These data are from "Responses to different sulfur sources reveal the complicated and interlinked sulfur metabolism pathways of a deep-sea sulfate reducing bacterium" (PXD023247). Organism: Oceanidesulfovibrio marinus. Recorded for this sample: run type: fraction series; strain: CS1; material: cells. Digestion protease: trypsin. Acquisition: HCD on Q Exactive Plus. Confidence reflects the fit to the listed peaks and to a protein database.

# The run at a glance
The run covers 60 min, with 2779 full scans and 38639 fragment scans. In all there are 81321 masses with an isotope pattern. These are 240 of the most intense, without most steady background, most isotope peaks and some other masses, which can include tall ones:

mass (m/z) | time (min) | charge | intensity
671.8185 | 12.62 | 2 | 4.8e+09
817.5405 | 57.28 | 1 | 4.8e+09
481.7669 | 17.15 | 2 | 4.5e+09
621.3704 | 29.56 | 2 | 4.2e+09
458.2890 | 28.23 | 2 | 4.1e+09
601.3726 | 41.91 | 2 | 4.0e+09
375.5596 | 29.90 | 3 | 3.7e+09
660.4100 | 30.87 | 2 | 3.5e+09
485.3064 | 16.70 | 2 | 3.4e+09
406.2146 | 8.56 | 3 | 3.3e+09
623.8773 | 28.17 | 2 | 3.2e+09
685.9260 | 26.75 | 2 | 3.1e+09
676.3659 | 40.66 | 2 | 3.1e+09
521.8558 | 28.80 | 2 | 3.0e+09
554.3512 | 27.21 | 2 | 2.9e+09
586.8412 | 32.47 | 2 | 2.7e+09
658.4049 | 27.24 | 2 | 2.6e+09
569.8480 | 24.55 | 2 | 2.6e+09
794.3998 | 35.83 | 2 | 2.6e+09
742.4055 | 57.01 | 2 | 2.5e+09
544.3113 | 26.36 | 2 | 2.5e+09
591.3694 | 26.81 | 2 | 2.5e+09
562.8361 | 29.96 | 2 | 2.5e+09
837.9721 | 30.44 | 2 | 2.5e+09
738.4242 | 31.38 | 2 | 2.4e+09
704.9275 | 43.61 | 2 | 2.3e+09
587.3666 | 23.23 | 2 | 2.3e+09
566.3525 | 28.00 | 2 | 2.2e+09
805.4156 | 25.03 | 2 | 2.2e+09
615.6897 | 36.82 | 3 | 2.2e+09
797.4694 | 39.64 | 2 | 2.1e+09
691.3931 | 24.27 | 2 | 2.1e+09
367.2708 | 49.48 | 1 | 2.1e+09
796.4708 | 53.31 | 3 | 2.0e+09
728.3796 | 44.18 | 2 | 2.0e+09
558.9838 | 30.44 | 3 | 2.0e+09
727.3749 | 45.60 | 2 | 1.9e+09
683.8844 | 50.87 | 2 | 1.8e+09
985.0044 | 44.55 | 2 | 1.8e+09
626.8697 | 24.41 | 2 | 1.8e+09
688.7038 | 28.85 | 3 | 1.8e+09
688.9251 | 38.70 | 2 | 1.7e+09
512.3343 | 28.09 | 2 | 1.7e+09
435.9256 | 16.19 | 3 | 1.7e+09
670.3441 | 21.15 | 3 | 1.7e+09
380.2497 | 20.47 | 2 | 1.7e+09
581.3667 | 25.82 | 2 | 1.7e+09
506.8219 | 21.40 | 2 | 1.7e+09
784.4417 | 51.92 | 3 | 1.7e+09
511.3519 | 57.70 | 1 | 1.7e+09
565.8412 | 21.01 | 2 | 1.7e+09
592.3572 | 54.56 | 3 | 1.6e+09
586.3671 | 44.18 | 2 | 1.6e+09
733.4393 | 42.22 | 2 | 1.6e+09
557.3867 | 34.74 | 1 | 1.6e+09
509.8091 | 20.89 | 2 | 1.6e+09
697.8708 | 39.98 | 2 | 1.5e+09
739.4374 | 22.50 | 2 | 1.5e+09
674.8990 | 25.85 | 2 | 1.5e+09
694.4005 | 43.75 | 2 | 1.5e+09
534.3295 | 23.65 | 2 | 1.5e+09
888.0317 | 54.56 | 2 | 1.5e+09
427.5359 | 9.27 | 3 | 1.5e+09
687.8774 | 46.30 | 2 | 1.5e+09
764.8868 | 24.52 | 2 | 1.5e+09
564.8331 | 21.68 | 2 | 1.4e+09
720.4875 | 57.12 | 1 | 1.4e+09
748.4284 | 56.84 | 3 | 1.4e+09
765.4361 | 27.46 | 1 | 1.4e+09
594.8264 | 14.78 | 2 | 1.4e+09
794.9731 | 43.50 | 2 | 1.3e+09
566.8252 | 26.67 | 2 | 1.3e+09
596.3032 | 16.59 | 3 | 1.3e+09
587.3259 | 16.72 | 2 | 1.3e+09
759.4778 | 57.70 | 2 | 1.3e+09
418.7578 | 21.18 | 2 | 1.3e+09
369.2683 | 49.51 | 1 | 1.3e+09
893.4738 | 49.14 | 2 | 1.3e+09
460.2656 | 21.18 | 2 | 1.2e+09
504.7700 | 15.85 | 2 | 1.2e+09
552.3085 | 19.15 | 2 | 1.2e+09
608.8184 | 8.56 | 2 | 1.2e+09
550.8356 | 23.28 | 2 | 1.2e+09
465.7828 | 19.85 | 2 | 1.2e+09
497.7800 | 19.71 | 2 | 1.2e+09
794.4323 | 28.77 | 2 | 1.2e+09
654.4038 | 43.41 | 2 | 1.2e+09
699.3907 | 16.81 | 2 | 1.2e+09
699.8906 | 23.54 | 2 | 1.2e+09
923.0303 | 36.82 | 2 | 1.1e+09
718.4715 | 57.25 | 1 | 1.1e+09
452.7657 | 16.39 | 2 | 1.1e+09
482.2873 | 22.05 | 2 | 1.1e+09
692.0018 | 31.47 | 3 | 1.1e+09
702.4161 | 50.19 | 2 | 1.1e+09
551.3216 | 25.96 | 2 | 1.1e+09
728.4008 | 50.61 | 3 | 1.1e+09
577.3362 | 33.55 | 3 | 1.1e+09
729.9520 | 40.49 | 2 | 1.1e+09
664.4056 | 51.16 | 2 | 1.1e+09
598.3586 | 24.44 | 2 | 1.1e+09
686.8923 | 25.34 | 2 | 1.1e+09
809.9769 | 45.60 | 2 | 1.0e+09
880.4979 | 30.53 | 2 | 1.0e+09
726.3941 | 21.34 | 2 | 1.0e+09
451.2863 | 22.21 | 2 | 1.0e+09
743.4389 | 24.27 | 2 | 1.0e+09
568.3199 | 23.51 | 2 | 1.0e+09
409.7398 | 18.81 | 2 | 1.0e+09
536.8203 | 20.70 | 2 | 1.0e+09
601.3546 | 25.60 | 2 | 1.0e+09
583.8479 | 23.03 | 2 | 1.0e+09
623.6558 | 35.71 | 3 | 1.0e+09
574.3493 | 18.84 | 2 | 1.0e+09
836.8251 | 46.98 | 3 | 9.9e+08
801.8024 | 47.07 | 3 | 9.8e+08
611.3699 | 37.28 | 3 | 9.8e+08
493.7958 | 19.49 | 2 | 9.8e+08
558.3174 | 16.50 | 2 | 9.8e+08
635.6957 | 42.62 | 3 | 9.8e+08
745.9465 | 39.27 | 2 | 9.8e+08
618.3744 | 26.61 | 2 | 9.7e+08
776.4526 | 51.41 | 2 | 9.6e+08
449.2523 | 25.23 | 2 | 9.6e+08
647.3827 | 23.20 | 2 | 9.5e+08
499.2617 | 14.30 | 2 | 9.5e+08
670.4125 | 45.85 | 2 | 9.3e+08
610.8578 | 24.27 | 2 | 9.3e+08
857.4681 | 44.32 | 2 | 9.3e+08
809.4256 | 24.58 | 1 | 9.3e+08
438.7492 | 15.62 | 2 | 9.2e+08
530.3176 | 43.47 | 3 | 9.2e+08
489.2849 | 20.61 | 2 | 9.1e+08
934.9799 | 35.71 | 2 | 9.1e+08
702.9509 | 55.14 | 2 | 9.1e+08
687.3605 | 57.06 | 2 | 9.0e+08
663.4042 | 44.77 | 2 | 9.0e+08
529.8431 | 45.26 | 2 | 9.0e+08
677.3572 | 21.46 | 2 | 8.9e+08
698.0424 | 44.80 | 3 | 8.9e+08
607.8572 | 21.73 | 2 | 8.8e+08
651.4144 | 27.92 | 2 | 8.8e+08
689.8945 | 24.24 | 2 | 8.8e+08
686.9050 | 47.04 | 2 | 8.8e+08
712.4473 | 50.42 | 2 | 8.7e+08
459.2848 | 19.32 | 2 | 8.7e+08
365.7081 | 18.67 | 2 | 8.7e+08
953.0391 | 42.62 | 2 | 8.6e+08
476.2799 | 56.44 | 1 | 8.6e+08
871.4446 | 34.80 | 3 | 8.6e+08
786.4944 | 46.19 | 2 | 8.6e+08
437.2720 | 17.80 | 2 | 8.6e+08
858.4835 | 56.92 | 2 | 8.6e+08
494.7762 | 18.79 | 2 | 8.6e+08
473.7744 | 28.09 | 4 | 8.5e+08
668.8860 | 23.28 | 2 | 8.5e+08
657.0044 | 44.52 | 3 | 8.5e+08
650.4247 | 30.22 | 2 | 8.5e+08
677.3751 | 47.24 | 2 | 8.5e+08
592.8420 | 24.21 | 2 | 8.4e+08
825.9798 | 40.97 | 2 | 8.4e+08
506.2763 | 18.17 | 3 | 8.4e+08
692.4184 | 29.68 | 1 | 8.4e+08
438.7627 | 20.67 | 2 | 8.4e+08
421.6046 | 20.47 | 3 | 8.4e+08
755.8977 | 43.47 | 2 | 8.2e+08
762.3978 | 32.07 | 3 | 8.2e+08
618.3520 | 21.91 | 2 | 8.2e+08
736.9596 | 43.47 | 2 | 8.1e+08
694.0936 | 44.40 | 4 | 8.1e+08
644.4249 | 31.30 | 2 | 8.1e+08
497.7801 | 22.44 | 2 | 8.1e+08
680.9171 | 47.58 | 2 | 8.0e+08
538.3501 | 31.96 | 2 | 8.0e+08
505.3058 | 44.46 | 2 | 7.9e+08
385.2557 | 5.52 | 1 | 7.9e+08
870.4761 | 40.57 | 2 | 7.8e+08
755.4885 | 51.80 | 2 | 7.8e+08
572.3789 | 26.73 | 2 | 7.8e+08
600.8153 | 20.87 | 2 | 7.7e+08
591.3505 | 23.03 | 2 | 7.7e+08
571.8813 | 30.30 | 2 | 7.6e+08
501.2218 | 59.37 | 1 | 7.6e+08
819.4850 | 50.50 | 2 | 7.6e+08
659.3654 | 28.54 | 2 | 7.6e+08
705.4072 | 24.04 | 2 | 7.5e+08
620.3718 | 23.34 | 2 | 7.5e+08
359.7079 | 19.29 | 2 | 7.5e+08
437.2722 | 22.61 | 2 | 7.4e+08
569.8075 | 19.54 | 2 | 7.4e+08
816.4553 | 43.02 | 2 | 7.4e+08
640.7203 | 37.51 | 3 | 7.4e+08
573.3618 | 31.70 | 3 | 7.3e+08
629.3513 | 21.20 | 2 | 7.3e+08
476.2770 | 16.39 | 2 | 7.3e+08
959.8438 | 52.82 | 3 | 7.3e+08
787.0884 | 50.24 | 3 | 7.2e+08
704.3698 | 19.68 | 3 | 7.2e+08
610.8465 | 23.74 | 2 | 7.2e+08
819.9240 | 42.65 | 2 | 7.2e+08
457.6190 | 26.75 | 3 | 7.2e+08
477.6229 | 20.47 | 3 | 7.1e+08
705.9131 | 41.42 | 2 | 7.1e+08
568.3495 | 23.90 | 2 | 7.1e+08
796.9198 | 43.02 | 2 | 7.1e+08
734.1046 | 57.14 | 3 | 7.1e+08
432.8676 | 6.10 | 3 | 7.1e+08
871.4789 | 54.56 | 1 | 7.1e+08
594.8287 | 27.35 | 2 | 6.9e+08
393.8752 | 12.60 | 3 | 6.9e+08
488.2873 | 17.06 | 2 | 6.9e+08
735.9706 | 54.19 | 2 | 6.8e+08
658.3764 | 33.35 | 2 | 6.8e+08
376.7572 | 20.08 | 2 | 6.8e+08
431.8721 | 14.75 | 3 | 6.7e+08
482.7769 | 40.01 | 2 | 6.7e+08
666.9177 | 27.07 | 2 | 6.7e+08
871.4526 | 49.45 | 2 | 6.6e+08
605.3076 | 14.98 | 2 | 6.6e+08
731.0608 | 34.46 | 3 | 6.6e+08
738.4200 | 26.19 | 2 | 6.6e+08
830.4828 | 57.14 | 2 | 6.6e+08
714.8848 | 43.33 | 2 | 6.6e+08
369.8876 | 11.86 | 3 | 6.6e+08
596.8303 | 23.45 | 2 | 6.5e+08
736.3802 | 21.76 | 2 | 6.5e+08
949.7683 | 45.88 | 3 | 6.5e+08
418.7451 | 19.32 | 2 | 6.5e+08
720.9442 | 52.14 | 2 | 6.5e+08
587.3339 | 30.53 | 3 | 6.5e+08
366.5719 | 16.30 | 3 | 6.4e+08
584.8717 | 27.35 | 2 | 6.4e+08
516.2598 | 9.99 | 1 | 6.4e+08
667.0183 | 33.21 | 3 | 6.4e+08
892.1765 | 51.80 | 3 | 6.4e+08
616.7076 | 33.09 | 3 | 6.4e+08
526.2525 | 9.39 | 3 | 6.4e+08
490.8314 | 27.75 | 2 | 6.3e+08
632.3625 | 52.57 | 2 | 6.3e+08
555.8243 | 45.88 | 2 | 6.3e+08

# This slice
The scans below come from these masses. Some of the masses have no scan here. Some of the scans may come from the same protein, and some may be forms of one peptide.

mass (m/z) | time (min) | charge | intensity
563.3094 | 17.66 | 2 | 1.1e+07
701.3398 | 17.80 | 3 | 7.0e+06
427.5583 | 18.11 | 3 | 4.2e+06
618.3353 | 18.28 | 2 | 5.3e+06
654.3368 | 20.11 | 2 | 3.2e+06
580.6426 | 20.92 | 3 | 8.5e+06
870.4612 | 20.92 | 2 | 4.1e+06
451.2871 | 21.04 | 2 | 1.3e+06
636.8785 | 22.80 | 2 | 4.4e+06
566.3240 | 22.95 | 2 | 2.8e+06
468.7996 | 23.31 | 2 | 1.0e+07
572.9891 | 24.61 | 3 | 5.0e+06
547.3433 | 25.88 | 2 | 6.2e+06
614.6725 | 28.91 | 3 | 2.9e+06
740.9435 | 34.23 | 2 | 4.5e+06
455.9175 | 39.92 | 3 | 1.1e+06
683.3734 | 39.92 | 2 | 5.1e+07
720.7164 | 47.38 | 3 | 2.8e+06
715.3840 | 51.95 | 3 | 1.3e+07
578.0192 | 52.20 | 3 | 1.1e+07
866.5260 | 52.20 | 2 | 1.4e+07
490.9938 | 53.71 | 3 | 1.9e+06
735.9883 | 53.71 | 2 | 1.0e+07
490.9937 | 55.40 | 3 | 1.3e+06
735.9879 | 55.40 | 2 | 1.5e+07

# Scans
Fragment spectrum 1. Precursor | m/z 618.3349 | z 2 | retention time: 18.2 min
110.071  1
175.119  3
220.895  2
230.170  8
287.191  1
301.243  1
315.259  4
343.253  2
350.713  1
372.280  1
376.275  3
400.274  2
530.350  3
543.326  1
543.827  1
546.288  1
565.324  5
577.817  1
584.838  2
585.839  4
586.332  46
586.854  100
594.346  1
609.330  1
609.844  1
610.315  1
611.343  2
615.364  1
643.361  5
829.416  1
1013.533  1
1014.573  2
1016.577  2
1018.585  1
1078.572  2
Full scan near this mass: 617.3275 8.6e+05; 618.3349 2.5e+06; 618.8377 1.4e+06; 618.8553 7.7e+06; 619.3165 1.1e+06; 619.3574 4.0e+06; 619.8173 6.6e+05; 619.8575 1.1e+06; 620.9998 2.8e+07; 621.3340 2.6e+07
Peak identities:
m/z 175.119: y1
m/z 230.170: intact tag
m/z 315.259: a1
m/z 343.253: b1
m/z 586.332: prec-CH4SO 2+
m/z 609.330: prec-H2O 2+
m/z 829.416: y7-CH4SO
Best hit: [TMT6plex]-IM[Oxidation]ESLQNR, probability 25%; none of these, probability 75%
From: Polysaccharide biosynthesis tyrosine autokinase (E8L03_20185, A0ABX6NK86), if the peptide is right

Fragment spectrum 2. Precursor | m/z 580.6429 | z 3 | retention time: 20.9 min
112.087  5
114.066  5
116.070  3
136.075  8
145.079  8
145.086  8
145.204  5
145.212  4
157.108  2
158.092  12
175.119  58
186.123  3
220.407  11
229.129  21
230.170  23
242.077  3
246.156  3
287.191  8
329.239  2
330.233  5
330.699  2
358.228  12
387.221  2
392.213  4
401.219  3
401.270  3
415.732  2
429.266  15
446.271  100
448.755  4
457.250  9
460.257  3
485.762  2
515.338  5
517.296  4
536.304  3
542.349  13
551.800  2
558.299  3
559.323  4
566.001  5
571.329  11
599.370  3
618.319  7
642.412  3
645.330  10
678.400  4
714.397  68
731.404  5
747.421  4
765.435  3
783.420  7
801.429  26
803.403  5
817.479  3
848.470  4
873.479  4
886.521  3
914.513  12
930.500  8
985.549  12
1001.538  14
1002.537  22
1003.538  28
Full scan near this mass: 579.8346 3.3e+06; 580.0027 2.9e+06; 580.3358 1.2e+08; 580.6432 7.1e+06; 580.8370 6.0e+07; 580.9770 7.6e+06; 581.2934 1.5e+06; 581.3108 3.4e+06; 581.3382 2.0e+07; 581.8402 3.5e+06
Peak identities:
m/z 112.087: immonium R-NH3
m/z 136.075: immonium Y
m/z 157.108: y1-H2O
m/z 158.092: y1-NH3
m/z 175.119: y1
m/z 229.129: y4 2+
m/z 230.170: intact tag
m/z 329.239: b1
m/z 457.250: y4
m/z 515.338: b3
m/z 558.299: y5
m/z 645.330: y6
m/z 678.400: b4
m/z 747.421: b5-H2O
m/z 765.435: b5
m/z 803.403: y8
m/z 848.470: b6-H2O
Best hit: [TMT6plex]-VVSYSTASASTPGQR, probability 99%
From: Aminotransferase (E8L03_07495, A0ABX6NGE0)
Further peaks fit a co-eluting peptide: [TMT6plex]-GAALGDSIAR, 2+, precursor 580.34. Ions: y2 246.156, b2 358.228, b3 429.266, y4 446.271, b4 542.349, b5 599.370, y6 618.319, b6 714.397, y7 731.404, b7 801.429, y9 873.479, b8 914.513, b9 985.549

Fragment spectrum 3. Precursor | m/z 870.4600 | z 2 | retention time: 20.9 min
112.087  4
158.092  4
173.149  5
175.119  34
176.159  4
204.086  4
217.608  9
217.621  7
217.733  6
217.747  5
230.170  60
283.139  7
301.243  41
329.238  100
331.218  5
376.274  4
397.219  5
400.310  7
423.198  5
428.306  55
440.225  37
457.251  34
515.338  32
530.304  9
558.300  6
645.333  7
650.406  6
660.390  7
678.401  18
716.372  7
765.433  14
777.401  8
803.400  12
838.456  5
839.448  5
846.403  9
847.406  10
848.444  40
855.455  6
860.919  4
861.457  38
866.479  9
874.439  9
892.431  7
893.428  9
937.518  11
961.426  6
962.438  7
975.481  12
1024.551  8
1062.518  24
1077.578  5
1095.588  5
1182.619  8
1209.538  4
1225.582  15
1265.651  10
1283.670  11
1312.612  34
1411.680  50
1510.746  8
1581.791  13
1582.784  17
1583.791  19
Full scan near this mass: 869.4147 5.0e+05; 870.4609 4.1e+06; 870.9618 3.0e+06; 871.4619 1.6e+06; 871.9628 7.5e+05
Same neutral mass as scan 2, at another charge and at about the same time. Shared peaks include that scan's b3, b4, b5, y1, y4, y5, y6 and y8.
Peak identities:
m/z 112.087: immonium R-NH3
m/z 158.092: y1-NH3
m/z 175.119: y1
m/z 230.170: intact tag
m/z 283.139: internal PGQ
m/z 301.243: a1
m/z 329.238: b1
m/z 400.310: a2
m/z 428.306: b2
m/z 440.225: y4-NH3
m/z 457.251: y4
m/z 515.338: b3
m/z 558.300: y5
m/z 645.333: y6
m/z 650.406: a4
m/z 660.390: b4-H2O
m/z 678.401: b4
m/z 716.372: y7
m/z 765.433: b5
m/z 803.400: y8
m/z 861.457: prec-H2O 2+
m/z 866.479: b6
m/z 874.439: y9
m/z 937.518: b7
m/z 975.481: y10
m/z 1024.551: b8
m/z 1062.518: y11
m/z 1077.578: b9-H2O
m/z 1095.588: b9
m/z 1182.619: b10
m/z 1225.582: y12
m/z 1265.651: b11-H2O
m/z 1283.670: b11
m/z 1312.612: y13
m/z 1411.680: y14
Best hit: [TMT6plex]-VVSYSTASASTPGQR, probability 99%
From: Aminotransferase (E8L03_07495, A0ABX6NGE0)

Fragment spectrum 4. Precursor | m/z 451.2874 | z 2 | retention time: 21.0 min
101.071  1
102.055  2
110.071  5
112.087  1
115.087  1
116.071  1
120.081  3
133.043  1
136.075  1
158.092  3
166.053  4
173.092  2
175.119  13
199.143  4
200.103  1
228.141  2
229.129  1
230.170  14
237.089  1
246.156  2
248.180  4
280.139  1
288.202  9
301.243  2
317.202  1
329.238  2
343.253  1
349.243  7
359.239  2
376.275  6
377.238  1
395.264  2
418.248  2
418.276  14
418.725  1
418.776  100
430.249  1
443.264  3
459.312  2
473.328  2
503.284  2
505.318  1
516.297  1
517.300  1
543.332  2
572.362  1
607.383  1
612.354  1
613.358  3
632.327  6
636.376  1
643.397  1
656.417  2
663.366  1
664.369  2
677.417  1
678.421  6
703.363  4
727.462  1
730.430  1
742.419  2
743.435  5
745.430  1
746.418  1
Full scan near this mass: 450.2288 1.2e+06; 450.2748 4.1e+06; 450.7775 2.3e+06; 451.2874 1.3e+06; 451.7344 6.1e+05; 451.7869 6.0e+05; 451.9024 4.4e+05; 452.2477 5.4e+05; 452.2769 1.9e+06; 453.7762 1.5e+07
Peak identities: no ion series assigned
Best hit: no peptide assigned

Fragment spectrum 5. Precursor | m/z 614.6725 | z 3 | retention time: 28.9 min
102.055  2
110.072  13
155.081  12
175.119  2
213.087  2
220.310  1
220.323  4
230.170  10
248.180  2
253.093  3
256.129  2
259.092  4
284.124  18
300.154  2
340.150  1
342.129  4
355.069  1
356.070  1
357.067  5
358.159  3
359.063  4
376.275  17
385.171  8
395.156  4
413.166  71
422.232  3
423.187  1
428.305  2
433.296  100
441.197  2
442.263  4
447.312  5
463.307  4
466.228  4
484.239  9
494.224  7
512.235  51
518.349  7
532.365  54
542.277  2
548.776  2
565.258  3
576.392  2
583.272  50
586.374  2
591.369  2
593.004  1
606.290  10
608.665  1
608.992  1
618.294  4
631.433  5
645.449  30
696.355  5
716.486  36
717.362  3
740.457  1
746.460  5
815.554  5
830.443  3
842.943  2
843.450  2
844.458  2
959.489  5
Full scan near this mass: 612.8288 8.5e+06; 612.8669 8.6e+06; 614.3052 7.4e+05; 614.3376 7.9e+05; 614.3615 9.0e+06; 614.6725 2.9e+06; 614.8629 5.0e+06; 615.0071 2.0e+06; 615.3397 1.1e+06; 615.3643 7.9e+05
Peak identities:
m/z 102.055: immonium E
m/z 110.072: immonium H
m/z 230.170: intact tag
m/z 376.275: y1
m/z 442.263: y6 2+
m/z 447.312: y2
m/z 518.349: y3
m/z 548.776: b8 2+
m/z 606.290: b9 2+
m/z 608.665: prec-H2O 3+
m/z 608.992: prec-NH3 3+
m/z 618.294: b4
m/z 631.433: y4
m/z 717.362: b5
m/z 746.460: y5
m/z 830.443: b6
m/z 959.489: b7
Best hit: [TMT6plex]-ESGDVLEHDIAAK[TMT6plex], probability 90%
From: Phosphoenolpyruvate synthase (E8L03_12115, A0ABX6NG78)

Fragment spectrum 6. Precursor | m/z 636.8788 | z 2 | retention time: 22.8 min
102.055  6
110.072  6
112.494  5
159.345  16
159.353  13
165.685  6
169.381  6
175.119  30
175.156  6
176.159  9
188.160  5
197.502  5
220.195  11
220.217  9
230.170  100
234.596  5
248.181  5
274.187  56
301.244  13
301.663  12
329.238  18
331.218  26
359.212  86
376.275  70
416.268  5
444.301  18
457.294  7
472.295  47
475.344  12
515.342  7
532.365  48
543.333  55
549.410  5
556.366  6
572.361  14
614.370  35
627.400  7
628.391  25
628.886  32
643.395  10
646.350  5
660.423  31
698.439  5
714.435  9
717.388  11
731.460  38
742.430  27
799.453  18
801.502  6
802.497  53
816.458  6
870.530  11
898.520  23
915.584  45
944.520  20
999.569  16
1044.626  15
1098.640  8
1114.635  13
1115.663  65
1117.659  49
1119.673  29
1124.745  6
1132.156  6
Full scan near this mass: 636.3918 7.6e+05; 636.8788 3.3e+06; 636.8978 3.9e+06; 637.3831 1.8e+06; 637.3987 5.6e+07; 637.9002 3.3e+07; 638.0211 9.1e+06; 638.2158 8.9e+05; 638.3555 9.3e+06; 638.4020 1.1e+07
Peak identities:
m/z 102.055: immonium E
m/z 175.119: y1
m/z 230.170: intact tag
m/z 274.187: y2
m/z 301.244: a1
m/z 329.238: b1
m/z 457.294: b2
m/z 556.366: b3
m/z 627.400: b4
m/z 646.350: y6
m/z 698.439: b5
m/z 717.388: y7
m/z 816.458: y8
m/z 870.530: b7
m/z 944.520: y9
m/z 999.569: b8
m/z 1098.640: b9
Best hit: [TMT6plex]-VQVAATAEVR, probability 99%
From: DUF58 domain-containing protein (E8L03_00265, A0ABX6NA26)
Further peaks fit a co-eluting peptide: [TMT6plex]-EIAAQGVK[TMT6plex], 2+, precursor 637.40. Ions: y1 376.275, b2 472.295, y2 475.344, y3 532.365, b3 543.333, b4 614.370, y4 660.423, y5 731.460, b5 742.430, b6 799.453, y6 802.497, b7 898.520, y7 915.584

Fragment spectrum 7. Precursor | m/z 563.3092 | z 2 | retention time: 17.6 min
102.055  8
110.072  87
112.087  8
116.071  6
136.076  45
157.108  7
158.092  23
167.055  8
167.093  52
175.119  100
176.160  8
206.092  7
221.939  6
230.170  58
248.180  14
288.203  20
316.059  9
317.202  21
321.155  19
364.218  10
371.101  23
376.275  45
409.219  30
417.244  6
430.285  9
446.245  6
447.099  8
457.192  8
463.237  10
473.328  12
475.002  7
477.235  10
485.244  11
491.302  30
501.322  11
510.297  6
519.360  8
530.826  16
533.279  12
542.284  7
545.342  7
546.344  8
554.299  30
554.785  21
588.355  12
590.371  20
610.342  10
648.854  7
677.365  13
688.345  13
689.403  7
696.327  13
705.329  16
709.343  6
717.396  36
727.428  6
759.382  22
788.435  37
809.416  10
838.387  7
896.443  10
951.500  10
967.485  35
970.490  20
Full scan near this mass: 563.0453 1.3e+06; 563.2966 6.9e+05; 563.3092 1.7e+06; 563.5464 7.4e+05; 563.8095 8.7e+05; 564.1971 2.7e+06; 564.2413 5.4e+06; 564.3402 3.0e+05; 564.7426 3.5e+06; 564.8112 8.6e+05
Peak identities:
m/z 102.055: immonium E
m/z 112.087: immonium R-NH3
m/z 136.076: immonium Y
m/z 157.108: y1-H2O
m/z 158.092: y1-NH3
m/z 175.119: y1
m/z 230.170: intact tag
m/z 317.202: b1
m/z 321.155: y2-NH3
m/z 409.219: y3
m/z 430.285: b2
m/z 473.328: a3
m/z 501.322: b3
m/z 554.299: prec-H2O 2+
m/z 588.355: b4
m/z 689.403: a5
m/z 696.327: y6
m/z 717.396: b5
m/z 788.435: b6
m/z 809.416: y7
m/z 951.500: b7
Best hit: [TMT6plex]-SLASEAYR, probability 99%
From: Polysaccharide biosynthesis tyrosine autokinase (E8L03_20185, A0ABX6NK86)

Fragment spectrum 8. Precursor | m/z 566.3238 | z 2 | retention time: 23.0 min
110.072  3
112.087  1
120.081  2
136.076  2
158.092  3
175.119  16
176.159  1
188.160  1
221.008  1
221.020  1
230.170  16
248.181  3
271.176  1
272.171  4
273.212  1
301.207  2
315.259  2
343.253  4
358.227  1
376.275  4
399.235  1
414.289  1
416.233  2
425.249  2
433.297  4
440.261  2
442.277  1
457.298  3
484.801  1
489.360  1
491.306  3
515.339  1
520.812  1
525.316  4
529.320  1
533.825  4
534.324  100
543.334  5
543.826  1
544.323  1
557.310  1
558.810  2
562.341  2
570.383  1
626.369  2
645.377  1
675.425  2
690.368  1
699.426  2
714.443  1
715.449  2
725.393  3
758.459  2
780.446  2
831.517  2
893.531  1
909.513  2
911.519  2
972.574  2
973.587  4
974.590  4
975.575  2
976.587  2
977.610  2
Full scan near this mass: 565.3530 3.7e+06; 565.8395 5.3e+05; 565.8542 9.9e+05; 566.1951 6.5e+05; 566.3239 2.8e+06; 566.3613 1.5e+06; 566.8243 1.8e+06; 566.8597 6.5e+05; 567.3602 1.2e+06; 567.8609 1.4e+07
Peak identities:
m/z 112.087: immonium R-NH3
m/z 158.092: y1-NH3
m/z 175.119: y1
m/z 230.170: intact tag
m/z 271.176: y2-NH3
m/z 315.259: a1
m/z 343.253: b1
m/z 414.289: b2
m/z 425.249: y4-NH3
m/z 442.277: y4
m/z 515.339: a3
m/z 525.316: y5-CH4SO
m/z 534.324: prec-CH4SO 2+
m/z 543.334: b3
m/z 626.369: b4-CH4SO
m/z 690.368: b4
m/z 725.393: y7-CH4SO
m/z 780.446: b6-CH4SO
m/z 893.531: b7-CH4SO
Best hit: [TMT6plex]-LAEM[Oxidation]PGLR, probability 98%
From: Aminotransferase (E8L03_07495, A0ABX6NGE0)

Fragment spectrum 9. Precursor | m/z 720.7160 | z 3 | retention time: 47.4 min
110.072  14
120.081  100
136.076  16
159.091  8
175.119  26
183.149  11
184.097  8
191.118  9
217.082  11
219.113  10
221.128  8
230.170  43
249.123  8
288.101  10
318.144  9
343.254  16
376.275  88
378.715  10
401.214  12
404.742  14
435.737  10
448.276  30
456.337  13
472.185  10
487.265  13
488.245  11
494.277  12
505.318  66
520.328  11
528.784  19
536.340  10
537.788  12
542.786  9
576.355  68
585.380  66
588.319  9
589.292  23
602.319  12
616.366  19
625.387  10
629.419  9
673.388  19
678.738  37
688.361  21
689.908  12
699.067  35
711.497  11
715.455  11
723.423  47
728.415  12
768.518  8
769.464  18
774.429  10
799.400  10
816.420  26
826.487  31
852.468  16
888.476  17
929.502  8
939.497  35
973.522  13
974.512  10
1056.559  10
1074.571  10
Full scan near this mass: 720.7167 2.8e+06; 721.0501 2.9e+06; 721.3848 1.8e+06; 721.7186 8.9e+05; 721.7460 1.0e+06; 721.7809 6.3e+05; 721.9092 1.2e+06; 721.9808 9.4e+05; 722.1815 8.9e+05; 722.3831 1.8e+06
Peak identities: no ion series assigned
Best hit: unidentified

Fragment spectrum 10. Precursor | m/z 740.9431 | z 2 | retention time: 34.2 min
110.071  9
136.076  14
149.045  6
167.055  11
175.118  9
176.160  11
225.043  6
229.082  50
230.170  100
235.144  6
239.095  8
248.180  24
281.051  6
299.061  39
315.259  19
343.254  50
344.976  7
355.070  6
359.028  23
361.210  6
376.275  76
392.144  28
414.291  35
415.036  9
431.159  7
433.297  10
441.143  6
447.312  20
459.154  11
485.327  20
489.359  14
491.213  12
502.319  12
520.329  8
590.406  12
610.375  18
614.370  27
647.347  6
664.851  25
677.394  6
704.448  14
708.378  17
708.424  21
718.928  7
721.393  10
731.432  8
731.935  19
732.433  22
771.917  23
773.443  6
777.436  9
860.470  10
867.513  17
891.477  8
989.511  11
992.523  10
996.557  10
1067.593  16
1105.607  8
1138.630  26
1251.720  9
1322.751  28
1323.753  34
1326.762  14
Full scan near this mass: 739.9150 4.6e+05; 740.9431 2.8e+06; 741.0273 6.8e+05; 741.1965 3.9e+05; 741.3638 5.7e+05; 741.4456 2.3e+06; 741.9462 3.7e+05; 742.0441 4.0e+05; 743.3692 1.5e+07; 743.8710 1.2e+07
Peak identities:
m/z 136.076: immonium Y
m/z 230.170: intact tag
m/z 315.259: a1
m/z 343.254: b1
m/z 376.275: y1
m/z 414.291: b2
m/z 485.327: b3
m/z 489.359: y2
m/z 590.406: y3
m/z 614.370: b4
m/z 704.448: y4
m/z 731.935: prec-H2O 2+
m/z 732.433: prec-NH3 2+
m/z 777.436: b5
m/z 867.513: y5
m/z 891.477: b6
m/z 992.523: b7
m/z 996.557: y6
m/z 1067.593: y7
m/z 1105.607: b8
m/z 1138.630: y8
Best hit: [TMT6plex]-LAAEYNTLK[TMT6plex], probability 99%
From: Polysaccharide biosynthesis tyrosine autokinase (E8L03_20185, A0ABX6NK86)

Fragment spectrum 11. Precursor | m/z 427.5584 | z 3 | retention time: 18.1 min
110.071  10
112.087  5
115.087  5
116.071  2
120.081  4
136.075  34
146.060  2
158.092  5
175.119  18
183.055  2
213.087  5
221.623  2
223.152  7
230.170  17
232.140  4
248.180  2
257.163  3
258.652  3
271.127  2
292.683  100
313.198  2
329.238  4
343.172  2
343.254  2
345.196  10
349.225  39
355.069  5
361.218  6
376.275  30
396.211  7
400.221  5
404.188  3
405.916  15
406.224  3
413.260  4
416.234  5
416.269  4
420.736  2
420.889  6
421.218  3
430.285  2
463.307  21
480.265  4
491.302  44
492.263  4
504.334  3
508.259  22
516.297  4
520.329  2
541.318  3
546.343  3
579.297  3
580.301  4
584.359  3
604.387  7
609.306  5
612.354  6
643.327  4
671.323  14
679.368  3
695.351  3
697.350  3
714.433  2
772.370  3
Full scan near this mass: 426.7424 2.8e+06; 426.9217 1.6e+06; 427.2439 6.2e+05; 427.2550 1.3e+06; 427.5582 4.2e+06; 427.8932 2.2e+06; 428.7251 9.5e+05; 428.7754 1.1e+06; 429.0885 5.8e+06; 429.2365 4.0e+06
Peak identities: no ion series assigned
Best hit: none found

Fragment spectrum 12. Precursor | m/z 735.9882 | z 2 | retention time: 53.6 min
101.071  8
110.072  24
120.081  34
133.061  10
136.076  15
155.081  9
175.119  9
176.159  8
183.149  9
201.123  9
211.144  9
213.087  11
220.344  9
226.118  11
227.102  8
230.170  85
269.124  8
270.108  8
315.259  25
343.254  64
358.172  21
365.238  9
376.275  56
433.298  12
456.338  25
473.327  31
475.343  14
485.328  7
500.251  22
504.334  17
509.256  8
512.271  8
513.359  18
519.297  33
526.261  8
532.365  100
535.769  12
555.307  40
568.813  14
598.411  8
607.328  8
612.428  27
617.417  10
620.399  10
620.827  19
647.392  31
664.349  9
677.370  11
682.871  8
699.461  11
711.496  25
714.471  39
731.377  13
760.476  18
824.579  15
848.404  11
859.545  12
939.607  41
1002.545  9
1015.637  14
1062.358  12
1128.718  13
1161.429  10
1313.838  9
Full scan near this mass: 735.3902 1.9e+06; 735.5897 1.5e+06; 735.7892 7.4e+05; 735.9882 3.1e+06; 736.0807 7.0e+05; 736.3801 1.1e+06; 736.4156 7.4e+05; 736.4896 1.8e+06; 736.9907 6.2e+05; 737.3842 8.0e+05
Peak identities:
m/z 230.170: intact tag
m/z 315.259: a1
m/z 343.254: b1
m/z 376.275: y1
m/z 456.338: b2
m/z 475.343: y2
m/z 513.359: b3
m/z 532.365: y3
m/z 612.428: b4
m/z 647.392: y4
m/z 711.496: b5
m/z 760.476: y5
m/z 824.579: b6
m/z 859.545: y6
m/z 939.607: b7
m/z 1015.637: y8
m/z 1128.718: y9
Best hit: [TMT6plex]-ILGVVLN[Deamidated]GVK[TMT6plex], probability 99%
From: Polysaccharide biosynthesis tyrosine autokinase (E8L03_20185, A0ABX6NK86)

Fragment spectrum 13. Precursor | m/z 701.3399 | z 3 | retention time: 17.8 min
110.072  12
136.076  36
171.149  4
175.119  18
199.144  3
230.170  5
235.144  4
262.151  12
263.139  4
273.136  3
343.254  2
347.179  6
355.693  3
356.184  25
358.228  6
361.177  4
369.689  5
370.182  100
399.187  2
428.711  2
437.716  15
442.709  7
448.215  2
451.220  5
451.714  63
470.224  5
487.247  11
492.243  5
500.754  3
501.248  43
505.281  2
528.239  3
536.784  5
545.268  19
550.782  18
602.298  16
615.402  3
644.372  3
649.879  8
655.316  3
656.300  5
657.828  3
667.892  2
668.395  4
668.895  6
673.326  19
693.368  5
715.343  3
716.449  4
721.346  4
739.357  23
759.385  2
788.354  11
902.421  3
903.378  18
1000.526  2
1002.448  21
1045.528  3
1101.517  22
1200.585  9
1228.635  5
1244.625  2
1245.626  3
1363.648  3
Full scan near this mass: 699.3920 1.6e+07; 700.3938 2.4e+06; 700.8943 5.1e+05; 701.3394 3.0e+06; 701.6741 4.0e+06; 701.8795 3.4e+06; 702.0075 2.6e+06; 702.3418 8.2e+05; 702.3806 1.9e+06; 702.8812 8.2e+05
Peak identities:
m/z 110.072: immonium H
m/z 136.076: immonium Y
m/z 171.149: internal VV-CO
m/z 175.119: y1
m/z 199.144: internal VV
m/z 230.170: intact tag
m/z 235.144: internal YV-CO
m/z 262.151: y2
m/z 263.139: internal YV
m/z 273.136: y5 2+
m/z 358.228: b1
m/z 361.177: b4-H2O 2+
m/z 370.182: b4 2+
m/z 442.709: b5-H2O 2+
m/z 448.215: y4
m/z 451.714: b5 2+
m/z 492.243: b6-H2O 2+
m/z 501.248: b6 2+
m/z 528.239: y5-NH3
m/z 545.268: y5
m/z 550.782: b7 2+
m/z 602.298: b3
m/z 655.316: y6-H2O
m/z 656.300: y6-NH3
m/z 657.828: b9 2+
m/z 673.326: y6
m/z 715.343: b10 2+
m/z 721.346: b4-H2O
m/z 739.357: b4
m/z 788.354: y7
m/z 902.421: b5
m/z 903.378: y8
m/z 1002.448: y9
m/z 1101.517: y10
m/z 1200.585: y11
m/z 1363.648: y12
Best hit: [TMT6plex]-QEN[Deamidated]HYVVVDDQPGESR, probability 95%
From: Rhodanese-like domain-containing protein (DQK91_14105, A0A6P1ZFZ2)

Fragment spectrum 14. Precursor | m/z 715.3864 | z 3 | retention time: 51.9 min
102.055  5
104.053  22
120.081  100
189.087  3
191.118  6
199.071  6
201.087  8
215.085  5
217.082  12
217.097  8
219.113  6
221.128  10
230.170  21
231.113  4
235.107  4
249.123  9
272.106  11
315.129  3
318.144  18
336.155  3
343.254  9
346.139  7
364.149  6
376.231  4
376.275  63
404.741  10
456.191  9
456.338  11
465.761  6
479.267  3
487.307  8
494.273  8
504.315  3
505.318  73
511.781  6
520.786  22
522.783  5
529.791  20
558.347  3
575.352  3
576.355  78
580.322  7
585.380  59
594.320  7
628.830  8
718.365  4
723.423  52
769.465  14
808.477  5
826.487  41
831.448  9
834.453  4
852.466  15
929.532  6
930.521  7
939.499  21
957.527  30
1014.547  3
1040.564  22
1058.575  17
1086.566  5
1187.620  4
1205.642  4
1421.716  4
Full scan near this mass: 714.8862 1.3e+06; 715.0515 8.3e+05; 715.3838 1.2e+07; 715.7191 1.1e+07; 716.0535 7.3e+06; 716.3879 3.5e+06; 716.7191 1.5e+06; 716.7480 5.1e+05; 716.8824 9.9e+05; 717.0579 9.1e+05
Peak identities: no ion series assigned
Best hit: unassigned

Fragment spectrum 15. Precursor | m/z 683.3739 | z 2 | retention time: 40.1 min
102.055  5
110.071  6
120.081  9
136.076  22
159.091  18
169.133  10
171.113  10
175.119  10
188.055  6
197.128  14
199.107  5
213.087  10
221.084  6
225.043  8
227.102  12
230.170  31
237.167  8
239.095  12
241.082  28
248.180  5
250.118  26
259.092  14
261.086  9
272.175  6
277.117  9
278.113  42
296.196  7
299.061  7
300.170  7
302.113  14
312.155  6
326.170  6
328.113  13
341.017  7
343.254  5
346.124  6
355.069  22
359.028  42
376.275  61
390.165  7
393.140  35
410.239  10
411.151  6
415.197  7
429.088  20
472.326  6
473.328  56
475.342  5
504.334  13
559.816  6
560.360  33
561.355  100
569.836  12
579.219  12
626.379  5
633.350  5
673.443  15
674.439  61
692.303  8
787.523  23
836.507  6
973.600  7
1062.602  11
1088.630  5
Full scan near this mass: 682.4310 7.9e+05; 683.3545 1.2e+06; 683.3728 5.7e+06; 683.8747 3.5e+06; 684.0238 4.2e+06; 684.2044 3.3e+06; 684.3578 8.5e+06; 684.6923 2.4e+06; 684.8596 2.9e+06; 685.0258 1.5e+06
Peak identities:
m/z 136.076: immonium Y
m/z 159.091: immonium W
m/z 171.113: internal IG
m/z 230.170: intact tag
m/z 250.118: a2
m/z 261.086: b2-NH3
m/z 272.175: internal WL-CO
m/z 278.113: b2
m/z 300.170: internal WL
m/z 302.113: internal DW
m/z 376.275: y1
m/z 393.140: b3
m/z 415.197: internal DWL
m/z 504.334: y2
m/z 561.355: y3
m/z 579.219: b4
m/z 674.439: y4
m/z 692.303: b5
m/z 787.523: y5
m/z 973.600: y6
m/z 1088.630: y7
Best hit: NYDWLIGQK[TMT6plex], probability 99%
From: Rhodanese-like domain-containing protein (DQK91_14105, A0A6P1ZFZ2)

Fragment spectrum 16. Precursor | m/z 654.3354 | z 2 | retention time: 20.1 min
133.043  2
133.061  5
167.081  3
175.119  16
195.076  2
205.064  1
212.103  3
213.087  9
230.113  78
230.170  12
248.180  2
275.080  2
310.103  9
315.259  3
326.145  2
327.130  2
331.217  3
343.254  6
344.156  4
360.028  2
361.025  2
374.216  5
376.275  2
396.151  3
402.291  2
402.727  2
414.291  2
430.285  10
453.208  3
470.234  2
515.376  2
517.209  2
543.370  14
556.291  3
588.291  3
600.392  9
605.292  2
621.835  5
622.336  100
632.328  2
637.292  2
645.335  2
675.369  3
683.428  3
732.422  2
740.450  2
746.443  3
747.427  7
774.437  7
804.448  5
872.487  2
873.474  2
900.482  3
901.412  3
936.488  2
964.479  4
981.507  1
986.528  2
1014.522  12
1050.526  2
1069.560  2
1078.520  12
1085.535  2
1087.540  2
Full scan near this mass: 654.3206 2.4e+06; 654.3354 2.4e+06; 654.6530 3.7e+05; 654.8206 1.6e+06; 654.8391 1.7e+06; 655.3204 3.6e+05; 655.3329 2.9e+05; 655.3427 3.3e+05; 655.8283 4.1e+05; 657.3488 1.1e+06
Peak identities:
m/z 133.043: immonium C(cam)
m/z 175.119: y1
m/z 230.170: intact tag
m/z 315.259: a1
m/z 343.254: b1
m/z 414.291: b2
m/z 470.234: y4-CH4SO
m/z 517.209: y4-NH3
m/z 622.336: prec-CH4SO 2+
m/z 645.335: prec-H2O 2+
m/z 675.369: b4
m/z 746.443: a5
m/z 774.437: b5
m/z 1069.560: b8-CH4SO
Best hit: [TMT6plex]-IAC[Carbamidomethyl]TVPM[Oxidation]DR, probability 90%
From: Aminotransferase (E8L03_07495, A0ABX6NGE0)

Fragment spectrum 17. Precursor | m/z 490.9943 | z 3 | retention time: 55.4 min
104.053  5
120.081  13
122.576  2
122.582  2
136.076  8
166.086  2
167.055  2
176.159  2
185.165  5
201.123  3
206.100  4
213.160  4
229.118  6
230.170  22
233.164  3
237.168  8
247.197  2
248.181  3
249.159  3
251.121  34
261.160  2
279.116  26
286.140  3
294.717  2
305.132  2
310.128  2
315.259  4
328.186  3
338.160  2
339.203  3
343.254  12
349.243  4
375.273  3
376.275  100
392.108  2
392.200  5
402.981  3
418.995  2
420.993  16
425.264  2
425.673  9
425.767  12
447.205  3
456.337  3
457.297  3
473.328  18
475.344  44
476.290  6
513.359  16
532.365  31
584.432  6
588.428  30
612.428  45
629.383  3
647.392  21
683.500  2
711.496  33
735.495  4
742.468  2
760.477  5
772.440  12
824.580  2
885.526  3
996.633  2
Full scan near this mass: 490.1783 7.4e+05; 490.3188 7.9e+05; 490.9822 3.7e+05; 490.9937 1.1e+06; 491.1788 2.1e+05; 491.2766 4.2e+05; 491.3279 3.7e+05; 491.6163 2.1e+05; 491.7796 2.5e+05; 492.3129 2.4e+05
The same neutral mass as scan 12, in a different charge state, but 2 min later. Shared peaks include scan 12's b4, b5, b6, y1, y2, y3, y4 and y5.
Peak identities:
m/z 185.165: internal VL-CO
m/z 201.123: internal LN[Deamidated]-CO
m/z 213.160: internal VL
m/z 229.118: internal LN[Deamidated]
m/z 230.170: intact tag
m/z 286.140: internal LN[Deamidated]G
m/z 315.259: a1
m/z 328.186: internal VLN[Deamidated]
m/z 343.254: b1
m/z 376.275: y1
m/z 456.337: b2
m/z 475.344: y2
m/z 513.359: b3
m/z 532.365: y3
m/z 584.432: a4
m/z 612.428: b4
m/z 629.383: y4-H2O
m/z 647.392: y4
m/z 683.500: a5
m/z 711.496: b5
m/z 760.477: y5
m/z 824.580: b6
m/z 996.633: b8
Best hit: [TMT6plex]-ILGVVLN[Deamidated]GVK[TMT6plex], probability 99%
From: Polysaccharide biosynthesis tyrosine autokinase (E8L03_20185, A0ABX6NK86)

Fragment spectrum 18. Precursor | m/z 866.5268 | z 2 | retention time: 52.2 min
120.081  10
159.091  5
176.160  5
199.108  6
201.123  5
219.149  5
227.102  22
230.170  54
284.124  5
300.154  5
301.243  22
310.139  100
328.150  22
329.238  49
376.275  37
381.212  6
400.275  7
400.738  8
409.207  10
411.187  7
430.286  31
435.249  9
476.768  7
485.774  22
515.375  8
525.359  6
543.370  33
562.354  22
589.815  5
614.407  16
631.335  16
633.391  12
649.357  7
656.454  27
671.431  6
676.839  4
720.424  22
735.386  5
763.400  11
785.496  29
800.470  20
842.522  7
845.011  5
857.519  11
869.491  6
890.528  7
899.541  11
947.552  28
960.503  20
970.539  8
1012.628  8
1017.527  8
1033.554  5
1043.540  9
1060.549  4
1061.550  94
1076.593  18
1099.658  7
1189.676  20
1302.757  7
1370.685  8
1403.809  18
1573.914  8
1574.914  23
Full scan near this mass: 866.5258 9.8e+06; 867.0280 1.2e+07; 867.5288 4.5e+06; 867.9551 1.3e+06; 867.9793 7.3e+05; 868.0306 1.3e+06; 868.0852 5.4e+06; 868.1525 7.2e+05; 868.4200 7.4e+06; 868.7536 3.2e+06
Peak identities:
m/z 159.091: immonium W
m/z 201.123: internal IS
m/z 230.170: intact tag
m/z 300.154: internal LEG
m/z 301.243: a1
m/z 329.238: b1
m/z 376.275: y1
m/z 430.286: b2
m/z 515.375: a3
m/z 525.359: b3-H2O
m/z 543.370: b3
m/z 562.354: y2
m/z 633.391: y3
m/z 656.454: b4
m/z 720.424: y4
m/z 785.496: b5
m/z 842.522: b6
m/z 857.519: prec-H2O 2+
m/z 890.528: y6
m/z 899.541: b7
m/z 947.552: y7
m/z 1012.628: b8
m/z 1076.593: y8
m/z 1099.658: b9
m/z 1189.676: y9
m/z 1302.757: y10
m/z 1403.809: y11
Best hit: [TMT6plex]-VTILEGGISAWK[TMT6plex], probability 99%
From: Rhodanese-like domain-containing protein (DQK91_14105, A0A6P1ZFZ2)

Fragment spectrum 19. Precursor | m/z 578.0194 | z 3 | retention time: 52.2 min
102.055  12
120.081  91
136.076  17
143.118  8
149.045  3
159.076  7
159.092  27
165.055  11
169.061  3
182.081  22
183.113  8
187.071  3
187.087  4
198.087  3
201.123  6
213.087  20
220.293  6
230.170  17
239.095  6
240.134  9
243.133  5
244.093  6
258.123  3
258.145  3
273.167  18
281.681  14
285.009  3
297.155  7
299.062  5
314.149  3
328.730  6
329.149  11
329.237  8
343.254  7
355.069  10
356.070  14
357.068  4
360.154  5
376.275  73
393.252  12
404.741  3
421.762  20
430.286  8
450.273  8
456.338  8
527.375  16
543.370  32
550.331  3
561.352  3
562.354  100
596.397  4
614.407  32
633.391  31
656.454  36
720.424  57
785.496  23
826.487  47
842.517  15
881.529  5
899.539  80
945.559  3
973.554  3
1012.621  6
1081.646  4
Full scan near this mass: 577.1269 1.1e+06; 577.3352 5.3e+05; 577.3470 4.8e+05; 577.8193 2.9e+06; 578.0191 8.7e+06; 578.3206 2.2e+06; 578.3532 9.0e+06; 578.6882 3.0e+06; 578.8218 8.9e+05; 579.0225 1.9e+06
The same neutral mass as scan 18, in a different charge state and at about the same time. Recurring here: scan 18's b5, b6, b7, b8, y1, y2, y3 and y4.
Peak identities:
m/z 102.055: immonium E
m/z 159.076: internal SA
m/z 159.092: immonium W
m/z 169.061: internal EG-H2O
m/z 183.113: internal IS-H2O
m/z 187.071: internal EG
m/z 201.123: internal IS
m/z 230.170: intact tag
m/z 240.134: internal GIS-H2O
m/z 243.133: internal LE
m/z 244.093: internal EGG
m/z 258.123: internal AW
m/z 258.145: internal GIS
m/z 273.167: y2-NH3 2+
m/z 281.681: y2 2+
m/z 329.237: b1
m/z 376.275: y1
m/z 430.286: b2
m/z 543.370: b3
m/z 562.354: y2
m/z 633.391: y3
m/z 656.454: b4
m/z 720.424: y4
m/z 785.496: b5
m/z 842.517: b6
m/z 881.529: b7-H2O
m/z 899.539: b7
m/z 1012.621: b8
m/z 1081.646: b9-H2O
Best hit: [TMT6plex]-VTILEGGISAWK[TMT6plex], probability 99%
From: Rhodanese-like domain-containing protein (DQK91_14105, A0A6P1ZFZ2)

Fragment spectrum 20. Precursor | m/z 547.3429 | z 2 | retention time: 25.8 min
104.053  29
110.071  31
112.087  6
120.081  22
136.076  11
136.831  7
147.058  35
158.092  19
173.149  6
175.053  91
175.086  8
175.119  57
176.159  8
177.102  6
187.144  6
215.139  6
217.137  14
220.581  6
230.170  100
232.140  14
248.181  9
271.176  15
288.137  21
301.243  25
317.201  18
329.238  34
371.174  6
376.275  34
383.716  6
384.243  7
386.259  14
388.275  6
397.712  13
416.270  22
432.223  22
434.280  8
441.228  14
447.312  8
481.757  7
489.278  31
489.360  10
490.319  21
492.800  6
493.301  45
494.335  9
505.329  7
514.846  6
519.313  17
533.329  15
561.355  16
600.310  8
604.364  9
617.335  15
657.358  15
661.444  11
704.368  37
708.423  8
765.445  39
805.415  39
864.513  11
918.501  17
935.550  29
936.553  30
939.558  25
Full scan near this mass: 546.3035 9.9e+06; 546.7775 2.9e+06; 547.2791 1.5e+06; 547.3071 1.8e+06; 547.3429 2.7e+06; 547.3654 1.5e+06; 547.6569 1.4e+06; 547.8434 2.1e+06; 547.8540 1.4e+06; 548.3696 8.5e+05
Peak identities:
m/z 120.081: immonium F
m/z 230.170: intact tag
m/z 301.243: a1
m/z 329.238: b1
m/z 376.275: y1
m/z 386.259: b2
m/z 416.270: y2-NH3
m/z 490.319: y3
m/z 505.329: a3
m/z 533.329: b3
m/z 561.355: y4
m/z 604.364: b4
m/z 708.423: y5
m/z 765.445: y6
Best hit: [TMT6plex]-VGFAGGK[TMT6plex], probability 95%
From: Aminotransferase (E8L03_07495, A0ABX6NGE0)

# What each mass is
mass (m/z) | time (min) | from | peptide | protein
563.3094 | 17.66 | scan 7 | [TMT6plex]-SLASEAYR | Polysaccharide biosynthesis tyrosine autokinase (A0ABX6NK86)
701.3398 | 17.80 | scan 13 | [TMT6plex]-QEN[Deamidated]HYVVVDDQPGESR | Rhodanese-like domain-containing protein (A0A6P1ZFZ2)
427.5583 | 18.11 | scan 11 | unassigned | -
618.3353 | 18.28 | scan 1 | [TMT6plex]-IM[Oxidation]ESLQNR (only a guess) | Polysaccharide biosynthesis tyrosine autokinase (A0ABX6NK86), if the peptide is right
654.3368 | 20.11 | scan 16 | [TMT6plex]-IAC[Carbamidomethyl]TVPM[Oxidation]DR | Aminotransferase (A0ABX6NGE0)
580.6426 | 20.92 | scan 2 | [TMT6plex]-VVSYSTASASTPGQR | Aminotransferase (A0ABX6NGE0)
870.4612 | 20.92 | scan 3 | [TMT6plex]-VVSYSTASASTPGQR | Aminotransferase (A0ABX6NGE0)
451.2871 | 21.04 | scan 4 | unassigned | -
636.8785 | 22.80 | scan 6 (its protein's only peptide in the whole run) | [TMT6plex]-VQVAATAEVR | DUF58 domain-containing protein (A0ABX6NA26) (rests on one peptide)
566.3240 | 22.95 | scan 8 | [TMT6plex]-LAEM[Oxidation]PGLR | Aminotransferase (A0ABX6NGE0)
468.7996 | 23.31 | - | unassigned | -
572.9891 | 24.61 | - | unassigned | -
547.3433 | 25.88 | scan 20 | [TMT6plex]-VGFAGGK[TMT6plex] | Aminotransferase (A0ABX6NGE0)
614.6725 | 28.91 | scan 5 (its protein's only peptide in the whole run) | [TMT6plex]-ESGDVLEHDIAAK[TMT6plex] | Phosphoenolpyruvate synthase (A0ABX6NG78) (rests on one peptide)
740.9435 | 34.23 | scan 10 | [TMT6plex]-LAAEYNTLK[TMT6plex] | Polysaccharide biosynthesis tyrosine autokinase (A0ABX6NK86)
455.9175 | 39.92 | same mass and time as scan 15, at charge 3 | NYDWLIGQK[TMT6plex] | Rhodanese-like domain-containing protein (A0A6P1ZFZ2)
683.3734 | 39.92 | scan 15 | NYDWLIGQK[TMT6plex] | Rhodanese-like domain-containing protein (A0A6P1ZFZ2)
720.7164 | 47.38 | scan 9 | unassigned | -
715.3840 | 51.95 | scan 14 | unassigned | -
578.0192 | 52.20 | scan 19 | [TMT6plex]-VTILEGGISAWK[TMT6plex] | Rhodanese-like domain-containing protein (A0A6P1ZFZ2)
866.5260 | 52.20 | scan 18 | [TMT6plex]-VTILEGGISAWK[TMT6plex] | Rhodanese-like domain-containing protein (A0A6P1ZFZ2)
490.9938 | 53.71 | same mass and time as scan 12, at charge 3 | [TMT6plex]-ILGVVLN[Deamidated]GVK[TMT6plex] | Polysaccharide biosynthesis tyrosine autokinase (A0ABX6NK86)
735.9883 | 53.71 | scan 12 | [TMT6plex]-ILGVVLN[Deamidated]GVK[TMT6plex] | Polysaccharide biosynthesis tyrosine autokinase (A0ABX6NK86)
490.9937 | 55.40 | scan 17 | [TMT6plex]-ILGVVLN[Deamidated]GVK[TMT6plex] | Polysaccharide biosynthesis tyrosine autokinase (A0ABX6NK86)
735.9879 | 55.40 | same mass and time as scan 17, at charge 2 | [TMT6plex]-ILGVVLN[Deamidated]GVK[TMT6plex] | Polysaccharide biosynthesis tyrosine autokinase (A0ABX6NK86)

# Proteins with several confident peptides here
- Scans 2, 3, 8, 16 and 20: 4 peptides of Aminotransferase (E8L03_07495, A0ABX6NGE0). These scans cover residues 109-115, 238-252, 283-290 and 342-350 of its 369 residues.
- Scans 7, 10, 12 and 17: 3 peptides of Polysaccharide biosynthesis tyrosine autokinase (E8L03_20185, A0ABX6NK86). These scans cover residues 391-399, 516-523 and 703-712 of its 750 residues. Scan 1 may belong here too.
- Scans 13, 15, 18 and 19: 3 peptides of Rhodanese-like domain-containing protein (DQK91_14105, A0A6P1ZFZ2). These scans cover residues 79-103 and 119-130 of its 139 residues.